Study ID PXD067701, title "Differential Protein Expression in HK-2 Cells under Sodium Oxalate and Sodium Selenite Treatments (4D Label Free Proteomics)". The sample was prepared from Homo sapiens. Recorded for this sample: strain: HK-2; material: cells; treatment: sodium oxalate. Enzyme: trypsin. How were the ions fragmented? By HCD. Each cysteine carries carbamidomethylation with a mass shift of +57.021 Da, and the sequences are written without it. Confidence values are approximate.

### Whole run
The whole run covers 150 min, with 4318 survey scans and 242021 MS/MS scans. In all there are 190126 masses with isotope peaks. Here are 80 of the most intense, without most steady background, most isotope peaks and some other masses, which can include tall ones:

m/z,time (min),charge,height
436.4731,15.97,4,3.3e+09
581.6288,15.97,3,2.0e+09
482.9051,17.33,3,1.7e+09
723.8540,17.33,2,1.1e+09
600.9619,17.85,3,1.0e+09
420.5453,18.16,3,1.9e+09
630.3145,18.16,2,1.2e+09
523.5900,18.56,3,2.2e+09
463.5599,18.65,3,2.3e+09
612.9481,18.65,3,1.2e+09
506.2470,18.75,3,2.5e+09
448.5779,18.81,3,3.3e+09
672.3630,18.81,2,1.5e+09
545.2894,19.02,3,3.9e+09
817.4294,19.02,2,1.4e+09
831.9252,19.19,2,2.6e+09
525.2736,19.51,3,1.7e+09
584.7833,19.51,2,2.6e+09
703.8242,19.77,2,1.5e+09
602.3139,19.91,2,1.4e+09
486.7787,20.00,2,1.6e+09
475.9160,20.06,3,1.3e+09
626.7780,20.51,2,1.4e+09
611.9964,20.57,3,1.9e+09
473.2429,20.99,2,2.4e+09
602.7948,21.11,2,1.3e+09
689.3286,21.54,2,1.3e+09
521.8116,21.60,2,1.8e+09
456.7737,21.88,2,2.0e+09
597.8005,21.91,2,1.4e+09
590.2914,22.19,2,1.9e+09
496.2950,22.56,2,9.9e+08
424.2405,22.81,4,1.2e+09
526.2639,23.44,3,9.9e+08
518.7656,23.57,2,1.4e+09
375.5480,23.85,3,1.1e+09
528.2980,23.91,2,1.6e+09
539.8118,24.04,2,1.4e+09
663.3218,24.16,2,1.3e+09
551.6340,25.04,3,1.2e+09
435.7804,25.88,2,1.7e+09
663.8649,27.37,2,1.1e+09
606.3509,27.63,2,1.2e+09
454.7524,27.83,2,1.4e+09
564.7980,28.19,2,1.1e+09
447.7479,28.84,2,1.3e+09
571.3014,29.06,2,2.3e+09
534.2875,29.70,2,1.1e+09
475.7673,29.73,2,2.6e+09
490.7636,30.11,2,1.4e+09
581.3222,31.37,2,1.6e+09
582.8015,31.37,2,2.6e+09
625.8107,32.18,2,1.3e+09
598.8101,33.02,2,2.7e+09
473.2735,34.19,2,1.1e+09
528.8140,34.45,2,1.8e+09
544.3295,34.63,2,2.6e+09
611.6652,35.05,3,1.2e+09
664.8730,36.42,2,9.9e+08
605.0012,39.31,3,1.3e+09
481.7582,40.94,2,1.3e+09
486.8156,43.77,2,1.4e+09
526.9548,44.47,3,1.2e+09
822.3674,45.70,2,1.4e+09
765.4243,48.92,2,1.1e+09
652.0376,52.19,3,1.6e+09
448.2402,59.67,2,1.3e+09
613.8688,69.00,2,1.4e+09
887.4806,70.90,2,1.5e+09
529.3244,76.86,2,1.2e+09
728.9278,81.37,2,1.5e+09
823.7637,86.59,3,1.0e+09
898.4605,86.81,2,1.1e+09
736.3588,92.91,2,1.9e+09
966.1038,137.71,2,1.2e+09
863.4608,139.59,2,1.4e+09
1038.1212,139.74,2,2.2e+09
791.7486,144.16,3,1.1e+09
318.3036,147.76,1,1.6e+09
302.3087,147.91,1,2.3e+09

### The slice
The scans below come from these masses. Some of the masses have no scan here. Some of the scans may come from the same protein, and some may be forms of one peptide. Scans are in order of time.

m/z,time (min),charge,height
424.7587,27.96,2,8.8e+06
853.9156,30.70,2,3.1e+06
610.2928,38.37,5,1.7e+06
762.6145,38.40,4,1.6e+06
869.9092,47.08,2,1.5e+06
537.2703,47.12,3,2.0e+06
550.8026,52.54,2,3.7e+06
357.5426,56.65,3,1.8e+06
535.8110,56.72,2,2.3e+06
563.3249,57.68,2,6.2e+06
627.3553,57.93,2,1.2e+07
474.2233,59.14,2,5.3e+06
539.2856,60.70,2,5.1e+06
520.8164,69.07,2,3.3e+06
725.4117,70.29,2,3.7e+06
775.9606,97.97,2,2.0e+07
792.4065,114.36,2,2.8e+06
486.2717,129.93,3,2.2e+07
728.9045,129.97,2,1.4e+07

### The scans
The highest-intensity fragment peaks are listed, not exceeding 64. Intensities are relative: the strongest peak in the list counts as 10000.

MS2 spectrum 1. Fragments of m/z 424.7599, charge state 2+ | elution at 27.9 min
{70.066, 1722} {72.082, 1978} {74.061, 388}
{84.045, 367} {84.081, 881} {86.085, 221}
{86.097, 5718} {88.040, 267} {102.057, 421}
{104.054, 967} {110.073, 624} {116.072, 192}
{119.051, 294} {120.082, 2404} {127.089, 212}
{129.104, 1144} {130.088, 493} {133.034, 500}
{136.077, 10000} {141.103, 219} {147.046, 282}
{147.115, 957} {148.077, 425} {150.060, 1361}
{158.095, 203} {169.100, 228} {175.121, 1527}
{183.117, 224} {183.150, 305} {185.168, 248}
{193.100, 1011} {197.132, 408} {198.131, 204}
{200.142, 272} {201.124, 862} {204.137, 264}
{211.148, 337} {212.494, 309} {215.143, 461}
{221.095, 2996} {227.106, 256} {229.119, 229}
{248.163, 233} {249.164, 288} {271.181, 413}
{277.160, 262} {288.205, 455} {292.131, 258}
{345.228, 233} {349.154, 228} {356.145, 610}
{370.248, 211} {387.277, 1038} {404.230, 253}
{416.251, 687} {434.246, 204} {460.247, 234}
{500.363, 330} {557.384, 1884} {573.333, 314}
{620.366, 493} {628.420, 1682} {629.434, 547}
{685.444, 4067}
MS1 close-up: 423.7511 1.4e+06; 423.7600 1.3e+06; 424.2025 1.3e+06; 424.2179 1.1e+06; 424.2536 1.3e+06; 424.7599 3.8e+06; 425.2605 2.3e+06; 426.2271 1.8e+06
Match: YGAGIVLR (confidence 0.99)
Protein: Sorting and assembly machinery component 50 homolog (SAMM50, Q9Y512)
Interpreted peaks: imm(V) (72.082), imm(L/I) (86.097), imm(Y) (136.077), y1-NH3+ (158.095), y1+ (175.121), a2+ (193.100), b2+ (221.095), y2-NH3+ (271.181), y2+ (288.205), b3+ (292.131), b4+ (349.154), y3-NH3+ (370.248), y3+ (387.277), y4+ (500.363), y5+ (557.384), y6+ (628.420), y7+ (685.444)

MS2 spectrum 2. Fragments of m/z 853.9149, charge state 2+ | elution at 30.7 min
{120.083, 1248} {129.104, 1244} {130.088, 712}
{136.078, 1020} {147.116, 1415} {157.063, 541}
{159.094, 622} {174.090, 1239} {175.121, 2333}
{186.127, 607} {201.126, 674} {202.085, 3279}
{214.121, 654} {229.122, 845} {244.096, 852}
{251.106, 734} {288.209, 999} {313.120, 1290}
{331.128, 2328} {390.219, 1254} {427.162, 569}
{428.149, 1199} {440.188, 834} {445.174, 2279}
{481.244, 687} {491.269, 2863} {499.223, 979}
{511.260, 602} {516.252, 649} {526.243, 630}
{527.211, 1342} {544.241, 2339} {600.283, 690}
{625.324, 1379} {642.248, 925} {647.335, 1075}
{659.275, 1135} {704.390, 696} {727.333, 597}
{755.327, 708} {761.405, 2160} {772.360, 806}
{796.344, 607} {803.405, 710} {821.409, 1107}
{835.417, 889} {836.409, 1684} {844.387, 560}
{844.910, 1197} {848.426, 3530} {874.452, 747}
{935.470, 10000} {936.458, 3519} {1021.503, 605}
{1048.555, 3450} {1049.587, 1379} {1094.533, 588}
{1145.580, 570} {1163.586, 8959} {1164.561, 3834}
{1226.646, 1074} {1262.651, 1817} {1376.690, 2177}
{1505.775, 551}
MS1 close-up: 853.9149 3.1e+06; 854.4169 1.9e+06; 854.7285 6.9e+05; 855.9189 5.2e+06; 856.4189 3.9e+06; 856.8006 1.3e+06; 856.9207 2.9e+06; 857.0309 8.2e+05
Match: NSENVDISSGGGVTGWK (confidence 0.99)
Protein: Ras-related protein Rab-10 (RAB10, P61026)
Interpreted peaks: y1-H2O+ (129.104), y1-NH3+ (130.088), y1+ (147.116), imm(W) (159.094), a2+ (174.090), int NV-CO (186.127), int IS (201.126), b2+ (202.085), int NV (214.121), int DI (229.122), int EN (244.096), b3-H2O+ (313.120), b3+ (331.128), y3+ (390.219), b4-H2O+ (427.162), b4-NH3+ (428.149), b4+ (445.174), y4+ (491.269), a5+ (516.252), b5-NH3+ (527.211), b5+ (544.241), b6-NH3+ (642.248), b6+ (659.275), y7+ (704.390), b7-NH3+ (755.327), y8+ (761.405), b7+ (772.360), prec-H2O++ (844.910), y9+ (848.426), y10+ (935.470), y11+ (1048.555), y12-H2O+ (1145.580), y12+ (1163.586), y13+ (1262.651), y14+ (1376.690)

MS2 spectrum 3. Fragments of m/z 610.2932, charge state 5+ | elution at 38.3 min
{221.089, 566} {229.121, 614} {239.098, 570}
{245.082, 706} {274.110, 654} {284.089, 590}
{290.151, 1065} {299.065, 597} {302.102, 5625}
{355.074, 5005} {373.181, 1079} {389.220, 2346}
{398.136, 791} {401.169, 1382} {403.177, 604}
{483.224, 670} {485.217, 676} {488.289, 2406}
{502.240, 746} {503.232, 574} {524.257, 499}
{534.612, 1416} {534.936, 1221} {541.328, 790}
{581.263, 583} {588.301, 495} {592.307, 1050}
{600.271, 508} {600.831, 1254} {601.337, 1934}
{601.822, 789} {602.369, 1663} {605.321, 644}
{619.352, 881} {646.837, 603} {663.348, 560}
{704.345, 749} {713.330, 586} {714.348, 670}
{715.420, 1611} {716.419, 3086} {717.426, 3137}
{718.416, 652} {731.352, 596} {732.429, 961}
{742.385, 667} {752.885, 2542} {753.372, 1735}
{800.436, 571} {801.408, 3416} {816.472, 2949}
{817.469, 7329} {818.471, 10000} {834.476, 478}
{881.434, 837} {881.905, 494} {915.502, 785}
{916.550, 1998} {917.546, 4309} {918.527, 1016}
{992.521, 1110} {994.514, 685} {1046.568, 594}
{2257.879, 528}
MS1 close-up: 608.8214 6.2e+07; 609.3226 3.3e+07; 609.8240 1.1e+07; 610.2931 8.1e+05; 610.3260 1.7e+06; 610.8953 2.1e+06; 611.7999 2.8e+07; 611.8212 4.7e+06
Match: GAPETLHSMFSQCPPDYHHIHTEISR (confidence 0.90)
Protein: Endoplasmic reticulum transmembrane helix translocase (ATP13A1, Q9HD20)
Interpreted peaks: y12+++ (502.240), y5-NH3+ (588.301), y5+ (605.321), y10++ (646.837), y11++ (704.345), y6+ (742.385), y13++ (801.408), y8+ (992.521)

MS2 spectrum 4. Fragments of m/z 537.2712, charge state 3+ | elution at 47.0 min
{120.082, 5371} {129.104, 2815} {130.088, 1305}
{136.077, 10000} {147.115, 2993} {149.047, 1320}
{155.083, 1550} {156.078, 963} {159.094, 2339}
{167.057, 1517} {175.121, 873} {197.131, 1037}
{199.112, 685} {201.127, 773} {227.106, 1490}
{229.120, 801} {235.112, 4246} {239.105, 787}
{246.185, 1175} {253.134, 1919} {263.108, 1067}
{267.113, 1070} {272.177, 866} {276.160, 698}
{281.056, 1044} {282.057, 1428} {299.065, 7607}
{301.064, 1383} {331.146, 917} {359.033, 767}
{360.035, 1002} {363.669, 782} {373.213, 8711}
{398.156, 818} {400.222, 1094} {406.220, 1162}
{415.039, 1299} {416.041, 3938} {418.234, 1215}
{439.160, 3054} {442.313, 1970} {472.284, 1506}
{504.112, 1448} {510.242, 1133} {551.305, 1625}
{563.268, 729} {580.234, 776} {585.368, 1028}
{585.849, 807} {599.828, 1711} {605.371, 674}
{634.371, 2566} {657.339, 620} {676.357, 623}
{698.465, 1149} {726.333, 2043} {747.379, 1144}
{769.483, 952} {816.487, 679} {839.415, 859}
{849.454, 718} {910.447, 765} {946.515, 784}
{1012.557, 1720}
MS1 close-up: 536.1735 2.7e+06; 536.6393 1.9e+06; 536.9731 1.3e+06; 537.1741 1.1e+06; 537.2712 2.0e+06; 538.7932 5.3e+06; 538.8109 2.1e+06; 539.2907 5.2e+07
Match: EAMEHPYFYPVVK (confidence 0.30)
Protein: Casein kinase II subunit alpha' (CSNK2A2, P19784), if the peptide is right
Interpreted peaks: imm(F) (120.082), y1-NH3+ (130.088), imm(Y) (136.077), y1+ (147.115), y2+ (246.185), y5+ (605.371), y8+ (1012.557)

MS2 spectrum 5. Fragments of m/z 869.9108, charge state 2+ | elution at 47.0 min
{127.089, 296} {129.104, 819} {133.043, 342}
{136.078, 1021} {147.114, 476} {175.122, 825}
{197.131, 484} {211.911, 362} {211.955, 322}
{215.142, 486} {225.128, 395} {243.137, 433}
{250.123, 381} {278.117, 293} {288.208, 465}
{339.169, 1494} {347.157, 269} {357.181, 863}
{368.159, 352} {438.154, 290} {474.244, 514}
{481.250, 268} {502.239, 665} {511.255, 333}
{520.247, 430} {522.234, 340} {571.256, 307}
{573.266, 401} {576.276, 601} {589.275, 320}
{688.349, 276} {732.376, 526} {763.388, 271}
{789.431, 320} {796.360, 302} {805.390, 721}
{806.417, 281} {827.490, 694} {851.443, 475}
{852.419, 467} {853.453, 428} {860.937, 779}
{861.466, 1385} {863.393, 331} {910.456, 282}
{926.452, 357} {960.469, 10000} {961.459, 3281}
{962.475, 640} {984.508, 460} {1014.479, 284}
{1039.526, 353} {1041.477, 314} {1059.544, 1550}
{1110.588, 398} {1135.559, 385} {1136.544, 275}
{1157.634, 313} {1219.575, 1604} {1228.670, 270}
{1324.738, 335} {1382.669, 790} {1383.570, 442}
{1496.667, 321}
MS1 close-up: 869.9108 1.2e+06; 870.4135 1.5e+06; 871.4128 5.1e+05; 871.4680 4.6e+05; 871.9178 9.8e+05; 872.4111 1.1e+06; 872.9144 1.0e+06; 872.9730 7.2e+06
Match: ELNYCVPMGVQTGDR (confidence 0.99)
Protein: Sorting and assembly machinery component 50 homolog (SAMM50, Q9Y512)
Interpreted peaks: imm(C(cam)) (133.043), imm(Y) (136.078), y1+ (175.122), int VP (197.131), a2+ (215.142), b2-H2O+ (225.128), b2+ (243.137), int NY-CO (250.123), int NY (278.117), b3-H2O+ (339.169), b3+ (357.181), b4-H2O+ (502.239), b4+ (520.247), y5+ (576.276), y7+ (732.376), y14++ (805.390), y9+ (960.469), y10+ (1059.544), y11+ (1219.575), y13+ (1496.667)

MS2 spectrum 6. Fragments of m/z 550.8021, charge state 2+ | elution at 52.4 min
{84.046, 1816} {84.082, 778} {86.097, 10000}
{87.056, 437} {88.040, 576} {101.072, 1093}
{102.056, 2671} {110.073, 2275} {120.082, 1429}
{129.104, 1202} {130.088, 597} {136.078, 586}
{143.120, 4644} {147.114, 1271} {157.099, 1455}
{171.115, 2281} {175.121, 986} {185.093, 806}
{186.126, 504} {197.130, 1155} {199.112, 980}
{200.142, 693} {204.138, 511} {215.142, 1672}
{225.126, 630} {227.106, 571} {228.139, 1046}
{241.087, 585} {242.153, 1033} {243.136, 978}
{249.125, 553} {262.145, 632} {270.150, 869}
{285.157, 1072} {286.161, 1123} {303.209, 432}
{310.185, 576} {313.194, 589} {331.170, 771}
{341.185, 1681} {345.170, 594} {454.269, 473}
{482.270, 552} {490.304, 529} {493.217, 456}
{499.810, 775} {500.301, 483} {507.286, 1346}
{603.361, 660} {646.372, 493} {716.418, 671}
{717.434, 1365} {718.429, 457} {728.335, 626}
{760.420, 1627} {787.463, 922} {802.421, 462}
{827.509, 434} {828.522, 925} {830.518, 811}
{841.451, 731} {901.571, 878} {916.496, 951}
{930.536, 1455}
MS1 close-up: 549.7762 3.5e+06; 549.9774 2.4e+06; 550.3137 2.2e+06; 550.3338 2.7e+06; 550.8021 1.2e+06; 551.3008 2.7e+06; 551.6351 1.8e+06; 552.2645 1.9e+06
Match: SPEALDLLDK (confidence 0.85)
Protein: Casein kinase II subunit alpha' (CSNK2A2, P19784)
Interpreted peaks: imm(E-H2O) (84.046), imm(K-NH3) (84.082), imm(L/I) (86.097), imm(D) (88.040), imm(E) (102.056), y1-H2O+ (129.104), y1-NH3+ (130.088), y1+ (147.114), a2+ (157.099), b2+ (185.093), y2+ (262.145), y9++ (507.286), y6+ (716.418), y7+ (787.463), y8+ (916.496)

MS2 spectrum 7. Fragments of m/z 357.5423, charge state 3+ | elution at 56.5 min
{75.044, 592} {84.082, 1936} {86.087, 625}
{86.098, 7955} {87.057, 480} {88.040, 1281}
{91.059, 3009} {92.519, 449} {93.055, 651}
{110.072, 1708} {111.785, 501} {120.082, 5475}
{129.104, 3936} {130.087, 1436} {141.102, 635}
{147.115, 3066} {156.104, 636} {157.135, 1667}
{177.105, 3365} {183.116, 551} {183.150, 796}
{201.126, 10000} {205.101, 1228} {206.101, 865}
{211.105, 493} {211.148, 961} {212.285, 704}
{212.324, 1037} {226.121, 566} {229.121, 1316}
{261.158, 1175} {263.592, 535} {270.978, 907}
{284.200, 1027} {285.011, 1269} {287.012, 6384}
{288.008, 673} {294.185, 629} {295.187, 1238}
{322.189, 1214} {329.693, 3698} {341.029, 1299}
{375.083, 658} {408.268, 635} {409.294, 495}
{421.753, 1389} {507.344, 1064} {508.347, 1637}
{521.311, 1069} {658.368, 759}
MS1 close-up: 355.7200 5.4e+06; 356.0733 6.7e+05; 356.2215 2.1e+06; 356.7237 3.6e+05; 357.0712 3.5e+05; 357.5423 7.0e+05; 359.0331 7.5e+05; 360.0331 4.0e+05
Match: DLALHFLNK (confidence 0.98)
Protein: T-complex protein 1 subunit delta (CCT4, P50991)
Interpreted peaks: imm(K-NH3) (84.082), imm(L/I) (86.098), imm(N) (87.057), a1+ (88.040), imm(H) (110.072), imm(F) (120.082), y1-H2O+ (129.104), y1-NH3+ (130.087), y1+ (147.115), a2+ (201.126), b2-H2O+ (211.105), b2+ (229.121), y2+ (261.158), int ALH (322.189), y5++ (329.693), y7++ (421.753), y4+ (521.311), y5+ (658.368)

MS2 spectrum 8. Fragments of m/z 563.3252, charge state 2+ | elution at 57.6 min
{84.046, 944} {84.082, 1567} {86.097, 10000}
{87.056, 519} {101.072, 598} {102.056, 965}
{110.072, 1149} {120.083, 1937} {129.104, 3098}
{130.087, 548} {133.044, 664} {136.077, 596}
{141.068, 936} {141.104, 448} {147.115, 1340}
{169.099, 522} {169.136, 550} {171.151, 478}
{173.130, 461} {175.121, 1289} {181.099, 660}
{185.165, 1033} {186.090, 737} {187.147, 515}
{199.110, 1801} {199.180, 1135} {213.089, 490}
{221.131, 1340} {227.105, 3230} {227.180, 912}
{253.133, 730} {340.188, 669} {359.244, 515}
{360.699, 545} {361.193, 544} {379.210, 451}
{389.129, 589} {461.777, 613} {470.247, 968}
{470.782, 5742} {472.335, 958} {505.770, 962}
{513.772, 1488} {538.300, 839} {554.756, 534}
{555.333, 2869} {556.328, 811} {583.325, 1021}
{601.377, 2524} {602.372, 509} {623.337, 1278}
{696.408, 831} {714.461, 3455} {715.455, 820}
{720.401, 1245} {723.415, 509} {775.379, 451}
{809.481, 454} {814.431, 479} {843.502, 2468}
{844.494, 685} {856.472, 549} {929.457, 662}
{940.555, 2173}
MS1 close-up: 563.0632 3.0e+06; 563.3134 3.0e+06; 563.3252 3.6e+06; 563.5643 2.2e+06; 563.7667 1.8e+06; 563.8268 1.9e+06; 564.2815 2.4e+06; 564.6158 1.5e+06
Match: GGAPEIELALR (confidence 0.99)
Protein: T-complex protein 1 subunit delta (CCT4, P50991)
Interpreted peaks: imm(E-H2O) (84.046), imm(L/I) (86.097), a2+ (87.056), imm(E) (102.056), y1+ (175.121), b3+ (186.090), int PEI (340.188), y3+ (359.244), y8-H2O++ (461.777), y8++ (470.782), y4+ (472.335), y5+ (601.377), y6+ (714.461), y7+ (843.502), y8+ (940.555)

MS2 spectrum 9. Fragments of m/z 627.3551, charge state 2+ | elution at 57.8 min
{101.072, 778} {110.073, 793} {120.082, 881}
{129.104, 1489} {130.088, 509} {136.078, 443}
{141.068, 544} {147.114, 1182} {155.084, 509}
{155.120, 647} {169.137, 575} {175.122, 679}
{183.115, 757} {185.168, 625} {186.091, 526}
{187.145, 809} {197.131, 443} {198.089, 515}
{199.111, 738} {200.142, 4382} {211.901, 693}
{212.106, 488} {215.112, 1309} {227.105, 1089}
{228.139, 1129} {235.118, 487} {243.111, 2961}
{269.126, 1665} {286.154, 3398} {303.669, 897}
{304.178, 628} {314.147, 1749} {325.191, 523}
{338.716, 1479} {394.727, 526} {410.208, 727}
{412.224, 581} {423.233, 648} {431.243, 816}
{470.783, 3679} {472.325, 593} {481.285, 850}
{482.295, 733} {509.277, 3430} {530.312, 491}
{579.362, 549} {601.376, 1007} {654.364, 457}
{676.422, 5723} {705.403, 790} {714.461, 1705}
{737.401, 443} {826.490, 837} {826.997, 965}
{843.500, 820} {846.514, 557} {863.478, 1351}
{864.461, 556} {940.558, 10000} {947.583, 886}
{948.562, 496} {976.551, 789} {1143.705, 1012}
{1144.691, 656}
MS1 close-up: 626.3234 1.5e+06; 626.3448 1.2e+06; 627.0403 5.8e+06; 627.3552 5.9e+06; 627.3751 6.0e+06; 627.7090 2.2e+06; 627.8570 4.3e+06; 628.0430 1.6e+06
Against scan 8, this peptide measures about 128.06 Da heavier. Recurring here: that scan's y1+, y4+, y5+, y6+, y7+, y8+ and y8++. Shifted by that mass: that scan's b3+ to 314.147 (b5+ here).
Match: AGGGAPEIELALR (confidence 0.99)
Protein: T-complex protein 1 subunit delta (CCT4, P50991)
Interpreted peaks: a2+ (101.072), y1+ (175.122), b3+ (186.091), b4+ (243.111), a5+ (286.154), b5+ (314.147), y8++ (470.783), y4+ (472.325), y5+ (601.376), y6+ (714.461), y7-NH3+ (826.490), y7+ (843.500), y8+ (940.558)

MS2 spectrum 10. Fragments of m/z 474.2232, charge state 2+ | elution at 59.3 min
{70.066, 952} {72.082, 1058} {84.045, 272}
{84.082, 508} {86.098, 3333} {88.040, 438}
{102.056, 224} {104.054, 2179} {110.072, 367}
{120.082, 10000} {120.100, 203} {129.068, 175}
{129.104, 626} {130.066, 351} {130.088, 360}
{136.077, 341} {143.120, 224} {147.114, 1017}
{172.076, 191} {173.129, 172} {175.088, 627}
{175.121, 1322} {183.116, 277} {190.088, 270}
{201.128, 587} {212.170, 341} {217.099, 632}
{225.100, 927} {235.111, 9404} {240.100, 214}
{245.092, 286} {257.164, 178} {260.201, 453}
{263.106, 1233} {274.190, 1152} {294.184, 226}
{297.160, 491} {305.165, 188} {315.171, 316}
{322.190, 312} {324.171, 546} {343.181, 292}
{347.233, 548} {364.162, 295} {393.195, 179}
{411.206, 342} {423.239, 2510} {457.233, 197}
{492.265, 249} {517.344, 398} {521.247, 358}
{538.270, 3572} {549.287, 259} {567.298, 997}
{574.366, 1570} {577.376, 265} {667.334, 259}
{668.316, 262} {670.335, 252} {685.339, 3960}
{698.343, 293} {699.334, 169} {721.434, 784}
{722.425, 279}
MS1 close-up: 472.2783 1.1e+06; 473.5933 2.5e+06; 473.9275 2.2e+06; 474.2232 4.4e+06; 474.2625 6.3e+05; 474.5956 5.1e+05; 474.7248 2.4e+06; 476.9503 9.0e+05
Match: no peptide assigned

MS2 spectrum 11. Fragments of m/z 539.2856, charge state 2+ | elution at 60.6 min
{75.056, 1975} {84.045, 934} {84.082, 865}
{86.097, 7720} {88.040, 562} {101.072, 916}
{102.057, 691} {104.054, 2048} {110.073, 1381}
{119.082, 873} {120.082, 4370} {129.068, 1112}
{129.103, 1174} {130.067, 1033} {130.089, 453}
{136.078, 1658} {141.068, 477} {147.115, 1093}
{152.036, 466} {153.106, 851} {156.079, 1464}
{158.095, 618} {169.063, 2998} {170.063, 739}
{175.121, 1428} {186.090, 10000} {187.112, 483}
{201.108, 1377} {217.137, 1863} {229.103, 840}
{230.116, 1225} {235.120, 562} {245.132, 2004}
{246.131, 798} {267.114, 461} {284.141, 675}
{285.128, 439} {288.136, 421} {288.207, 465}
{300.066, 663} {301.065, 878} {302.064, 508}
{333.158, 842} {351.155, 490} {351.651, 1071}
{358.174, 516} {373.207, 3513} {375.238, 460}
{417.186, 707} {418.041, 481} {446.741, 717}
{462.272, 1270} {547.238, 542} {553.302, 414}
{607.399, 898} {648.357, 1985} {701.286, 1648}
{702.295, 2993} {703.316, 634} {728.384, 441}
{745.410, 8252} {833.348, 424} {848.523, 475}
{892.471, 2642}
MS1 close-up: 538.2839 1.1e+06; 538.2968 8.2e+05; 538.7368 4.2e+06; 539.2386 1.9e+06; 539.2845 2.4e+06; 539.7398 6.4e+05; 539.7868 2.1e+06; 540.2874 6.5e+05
Match: GQFPWSSLR (confidence 0.99)
Protein: Sorting and assembly machinery component 50 homolog (SAMM50, Q9Y512)
Interpreted peaks: imm(Q-NH3) (84.045), imm(L/I) (86.097), imm(Q) (101.072), imm(F) (120.082), a2+ (158.095), b2-NH3+ (169.063), y1+ (175.121), b2+ (186.090), int FP-CO (217.137), int FP (245.132), int PW (284.141), y2+ (288.207), b3+ (333.158), y6++ (373.207), y3+ (375.238), y7++ (446.741), y4+ (462.272), y5+ (648.357), b6+ (703.316), y6-NH3+ (728.384), y6+ (745.410), y7+ (892.471)

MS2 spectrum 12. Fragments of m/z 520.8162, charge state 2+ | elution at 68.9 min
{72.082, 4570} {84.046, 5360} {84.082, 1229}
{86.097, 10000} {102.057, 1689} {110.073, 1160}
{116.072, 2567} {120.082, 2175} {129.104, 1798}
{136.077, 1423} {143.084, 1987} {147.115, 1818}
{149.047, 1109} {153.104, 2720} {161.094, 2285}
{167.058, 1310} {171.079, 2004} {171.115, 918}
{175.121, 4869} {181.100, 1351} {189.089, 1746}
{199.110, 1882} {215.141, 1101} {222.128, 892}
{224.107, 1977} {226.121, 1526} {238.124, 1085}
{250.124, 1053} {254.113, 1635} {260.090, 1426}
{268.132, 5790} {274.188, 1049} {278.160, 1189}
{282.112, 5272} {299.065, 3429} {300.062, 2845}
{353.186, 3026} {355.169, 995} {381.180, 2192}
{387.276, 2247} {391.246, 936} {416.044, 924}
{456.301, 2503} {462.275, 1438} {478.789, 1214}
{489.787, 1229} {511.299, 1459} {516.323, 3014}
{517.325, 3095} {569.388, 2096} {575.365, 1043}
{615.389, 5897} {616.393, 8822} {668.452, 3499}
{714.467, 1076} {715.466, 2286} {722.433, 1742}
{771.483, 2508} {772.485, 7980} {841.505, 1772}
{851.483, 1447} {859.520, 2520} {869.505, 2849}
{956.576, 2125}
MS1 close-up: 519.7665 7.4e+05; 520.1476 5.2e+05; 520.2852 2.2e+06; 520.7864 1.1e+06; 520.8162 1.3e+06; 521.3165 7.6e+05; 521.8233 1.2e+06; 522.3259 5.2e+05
Match: DGSIVLPLAR (confidence 0.80)
Protein: Endoplasmic reticulum transmembrane helix translocase (ATP13A1, Q9HD20), if the peptide is right
Interpreted peaks: imm(V) (72.082), imm(L/I) (86.097), y1+ (175.121), b3+ (260.090), b4-H2O+ (355.169), y4+ (456.301), y5+ (569.388), y6+ (668.452)

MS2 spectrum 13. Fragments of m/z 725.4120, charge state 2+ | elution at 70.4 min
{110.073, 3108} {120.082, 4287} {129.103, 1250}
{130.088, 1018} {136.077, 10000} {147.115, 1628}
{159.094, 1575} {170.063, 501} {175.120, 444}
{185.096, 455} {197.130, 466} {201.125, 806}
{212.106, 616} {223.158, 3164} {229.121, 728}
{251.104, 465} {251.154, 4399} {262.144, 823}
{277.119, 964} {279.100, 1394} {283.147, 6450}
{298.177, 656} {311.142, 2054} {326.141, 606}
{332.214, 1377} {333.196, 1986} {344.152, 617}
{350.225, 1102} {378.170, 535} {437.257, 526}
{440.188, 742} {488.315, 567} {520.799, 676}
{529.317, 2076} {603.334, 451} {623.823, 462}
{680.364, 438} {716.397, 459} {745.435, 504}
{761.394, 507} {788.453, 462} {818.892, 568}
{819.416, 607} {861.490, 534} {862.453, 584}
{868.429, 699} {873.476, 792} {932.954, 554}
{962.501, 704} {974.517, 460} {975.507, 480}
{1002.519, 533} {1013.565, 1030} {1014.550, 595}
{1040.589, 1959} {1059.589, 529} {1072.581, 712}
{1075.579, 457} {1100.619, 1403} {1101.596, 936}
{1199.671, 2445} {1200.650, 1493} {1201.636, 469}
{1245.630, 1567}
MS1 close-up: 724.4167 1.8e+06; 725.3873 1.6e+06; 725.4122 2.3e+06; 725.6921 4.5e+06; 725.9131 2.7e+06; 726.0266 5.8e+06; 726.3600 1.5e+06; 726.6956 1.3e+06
Match: HLVSPEALDLLDK (confidence 0.99)
Protein: Casein kinase II subunit alpha' (CSNK2A2, P19784)
Interpreted peaks: imm(H) (110.073), y1-H2O+ (129.103), y1-NH3+ (130.088), y1+ (147.115), a2+ (223.158), b2+ (251.154), y2+ (262.144), b3-H2O+ (332.214), b3+ (350.225), b4+ (437.257), y4+ (488.315), y5+ (603.334), prec-H2O++ (716.397), b9+ (962.501), y9+ (1013.565), b10+ (1075.579), y11+ (1199.671)

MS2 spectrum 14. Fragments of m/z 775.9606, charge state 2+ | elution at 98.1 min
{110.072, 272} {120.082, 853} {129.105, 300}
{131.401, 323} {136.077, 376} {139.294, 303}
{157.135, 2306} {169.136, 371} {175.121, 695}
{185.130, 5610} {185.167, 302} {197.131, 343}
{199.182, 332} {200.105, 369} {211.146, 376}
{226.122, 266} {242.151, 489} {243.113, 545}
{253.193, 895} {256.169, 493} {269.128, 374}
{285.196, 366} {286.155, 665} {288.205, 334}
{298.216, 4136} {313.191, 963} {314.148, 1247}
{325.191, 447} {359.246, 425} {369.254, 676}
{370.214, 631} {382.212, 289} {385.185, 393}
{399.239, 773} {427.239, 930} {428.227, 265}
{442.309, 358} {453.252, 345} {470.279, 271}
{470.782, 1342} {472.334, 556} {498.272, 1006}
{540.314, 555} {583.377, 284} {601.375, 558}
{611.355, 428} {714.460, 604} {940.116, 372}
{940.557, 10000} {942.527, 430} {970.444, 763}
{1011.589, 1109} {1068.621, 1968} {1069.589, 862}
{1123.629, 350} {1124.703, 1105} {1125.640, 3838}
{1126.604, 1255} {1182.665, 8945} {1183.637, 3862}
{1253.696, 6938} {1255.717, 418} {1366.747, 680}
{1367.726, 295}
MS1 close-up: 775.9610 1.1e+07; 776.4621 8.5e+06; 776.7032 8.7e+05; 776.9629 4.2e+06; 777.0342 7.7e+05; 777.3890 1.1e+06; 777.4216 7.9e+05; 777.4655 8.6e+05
Relative to scan 9, the neutral mass is about 297.21 Da heavier. The peaks in common include scan 9's y1+, y4+, y5+, y6+, y8+ and y8++. Shifted by that mass: scan 9's b4+ to 540.314 (b7+ here), b5+ to 611.355 (b8+ here).
Match: ALIAGGGAPEIELALR (confidence 0.99)
Protein: T-complex protein 1 subunit delta (CCT4, P50991)
Interpreted peaks: a2+ (157.135), y1+ (175.121), b2+ (185.130), int GAP (226.122), int IAG (242.151), int AGGG (243.113), y2+ (288.205), b3+ (298.216), y3+ (359.246), b4+ (369.254), y8++ (470.782), y4+ (472.334), b7+ (540.314), y5+ (601.375), b8+ (611.355), y6+ (714.460), y8+ (940.557), y9+ (1011.589), y10+ (1068.621), y11+ (1125.640), y12+ (1182.665), y13+ (1253.696)

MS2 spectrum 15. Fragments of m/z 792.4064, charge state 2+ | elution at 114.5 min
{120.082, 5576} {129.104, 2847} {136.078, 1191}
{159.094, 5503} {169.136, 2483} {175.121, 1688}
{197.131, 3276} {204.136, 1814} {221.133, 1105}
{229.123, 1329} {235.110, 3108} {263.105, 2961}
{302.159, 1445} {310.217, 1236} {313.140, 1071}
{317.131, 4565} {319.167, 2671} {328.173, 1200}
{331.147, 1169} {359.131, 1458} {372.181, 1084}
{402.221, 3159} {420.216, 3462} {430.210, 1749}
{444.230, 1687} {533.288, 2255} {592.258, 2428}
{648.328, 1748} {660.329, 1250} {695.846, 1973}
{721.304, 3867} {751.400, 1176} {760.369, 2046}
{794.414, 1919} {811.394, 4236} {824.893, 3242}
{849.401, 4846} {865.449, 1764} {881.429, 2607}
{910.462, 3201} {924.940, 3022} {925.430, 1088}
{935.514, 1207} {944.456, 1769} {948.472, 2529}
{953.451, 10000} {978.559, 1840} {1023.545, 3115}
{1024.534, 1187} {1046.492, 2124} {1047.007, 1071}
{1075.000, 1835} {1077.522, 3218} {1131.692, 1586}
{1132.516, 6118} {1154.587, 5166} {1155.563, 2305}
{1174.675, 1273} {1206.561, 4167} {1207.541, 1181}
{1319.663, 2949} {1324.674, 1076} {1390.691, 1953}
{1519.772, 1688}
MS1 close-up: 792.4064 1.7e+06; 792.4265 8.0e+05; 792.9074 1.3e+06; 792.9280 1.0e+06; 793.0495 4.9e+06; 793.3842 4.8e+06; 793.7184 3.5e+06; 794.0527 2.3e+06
Match: GAMGIMLVYDITN(deam)GK (confidence 0.99)
Protein: Ras-related protein Rab-10 (RAB10, P61026)
Interpreted peaks: y1-H2O+ (129.104), imm(Y) (136.078), y2+ (204.136), int MGI (302.159), b4+ (317.131), y3+ (319.167), a5+ (402.221), y4+ (420.216), b5+ (430.210), y6+ (648.328), y7+ (811.394), y8+ (910.462), y9+ (1023.545), y10+ (1154.587), y12+ (1324.674)

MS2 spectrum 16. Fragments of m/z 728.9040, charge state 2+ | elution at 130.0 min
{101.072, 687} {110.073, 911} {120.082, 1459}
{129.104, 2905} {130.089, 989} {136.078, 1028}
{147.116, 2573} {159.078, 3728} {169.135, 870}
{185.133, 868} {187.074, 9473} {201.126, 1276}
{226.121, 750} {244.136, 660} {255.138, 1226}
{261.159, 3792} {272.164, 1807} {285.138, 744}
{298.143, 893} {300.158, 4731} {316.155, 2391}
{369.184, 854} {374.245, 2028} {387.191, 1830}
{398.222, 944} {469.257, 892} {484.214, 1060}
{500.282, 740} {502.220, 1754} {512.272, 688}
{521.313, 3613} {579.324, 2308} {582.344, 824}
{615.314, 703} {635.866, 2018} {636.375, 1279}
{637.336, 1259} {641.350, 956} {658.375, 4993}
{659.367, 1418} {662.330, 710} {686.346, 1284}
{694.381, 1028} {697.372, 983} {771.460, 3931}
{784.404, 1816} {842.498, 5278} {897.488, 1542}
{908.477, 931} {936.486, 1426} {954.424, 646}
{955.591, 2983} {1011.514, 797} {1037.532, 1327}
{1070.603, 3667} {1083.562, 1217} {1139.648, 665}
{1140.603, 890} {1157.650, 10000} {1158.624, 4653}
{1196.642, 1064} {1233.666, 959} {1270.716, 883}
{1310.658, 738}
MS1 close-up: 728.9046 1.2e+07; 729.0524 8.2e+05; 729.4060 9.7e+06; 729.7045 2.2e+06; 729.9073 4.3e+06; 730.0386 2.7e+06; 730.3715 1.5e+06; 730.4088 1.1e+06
Against scan 7, this peptide measures about 386.19 Da heavier. The peaks in common include scan 7's y1+, y2+, y4+ and y5+. Shifted by that mass: that scan's b2+ to 615.314 (b6+ here).
Match: DALSDLALHFLNK (confidence 0.99)
Protein: T-complex protein 1 subunit delta (CCT4, P50991)
Interpreted peaks: imm(H) (110.073), imm(F) (120.082), y1-H2O+ (129.104), y1-NH3+ (130.089), y1+ (147.116), a2+ (159.078), int AL (185.133), b2+ (187.074), int LS (201.126), y2-NH3+ (244.136), y2+ (261.159), a3+ (272.164), int HF (285.138), int LSD-H2O (298.143), b3+ (300.158), int LSD (316.155), b4-H2O+ (369.184), y3+ (374.245), b4+ (387.191), int LHF (398.222), b5-H2O+ (484.214), b5+ (502.220), y4+ (521.313), y10++ (579.324), b6+ (615.314), y11++ (635.866), y5-NH3+ (641.350), y5+ (658.375), b7+ (686.346), y6+ (771.460), y7+ (842.498), b9+ (936.486), y8+ (955.591), y9+ (1070.603), b10+ (1083.562), y10-H2O+ (1139.648), y10-NH3+ (1140.603), y10+ (1157.650), b11+ (1196.642), y11+ (1270.716)

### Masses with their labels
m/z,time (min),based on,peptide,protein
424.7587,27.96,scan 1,YGAGIVLR,SAMM50
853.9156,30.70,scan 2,NSENVDISSGGGVTGWK,RAB10
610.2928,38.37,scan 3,GAPETLHSMFSQCPPDYHHIHTEISR,ATP13A1
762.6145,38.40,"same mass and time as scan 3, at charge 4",GAPETLHSMFSQCPPDYHHIHTEISR,ATP13A1
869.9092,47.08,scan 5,ELNYCVPMGVQTGDR,SAMM50
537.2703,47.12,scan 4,EAMEHPYFYPVVK (only a guess),"CSNK2A2, if the peptide is right"
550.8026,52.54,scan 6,SPEALDLLDK,CSNK2A2
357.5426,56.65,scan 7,DLALHFLNK,CCT4
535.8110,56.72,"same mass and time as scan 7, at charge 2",DLALHFLNK,CCT4
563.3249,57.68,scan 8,GGAPEIELALR,CCT4
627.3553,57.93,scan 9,AGGGAPEIELALR,CCT4
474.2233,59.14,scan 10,unknown,-
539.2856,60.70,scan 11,GQFPWSSLR,SAMM50
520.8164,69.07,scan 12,DGSIVLPLAR (uncertain),"ATP13A1, if the peptide is right"
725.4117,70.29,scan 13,HLVSPEALDLLDK,CSNK2A2
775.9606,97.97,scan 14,ALIAGGGAPEIELALR,CCT4
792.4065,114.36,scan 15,GAMGIMLVYDITN(deam)GK,RAB10
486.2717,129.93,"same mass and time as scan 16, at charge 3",DALSDLALHFLNK,CCT4
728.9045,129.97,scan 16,DALSDLALHFLNK,CCT4

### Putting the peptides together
- Scans 1, 5 and 11: 3 peptides of Sorting and assembly machinery component 50 homolog (SAMM50, Q9Y512). These scans cover residues 197-205, 426-433 and 441-455 of its 469 residues.
- Scans 2 and 15: 2 peptides of Ras-related protein Rab-10 (RAB10, P61026). These scans cover residues 81-95 and 180-196 of its 200 residues.
- Scans 6 and 13: 2 peptides of Casein kinase II subunit alpha' (CSNK2A2, P19784). These scans cover residues 292-304 of its 350 residues. Scan 4 may belong here too.
- Scans 7, 8, 9, 14 and 16: 5 peptides of T-complex protein 1 subunit delta (CCT4, P50991). These scans cover residues 307-319 and 420-435 of its 539 residues.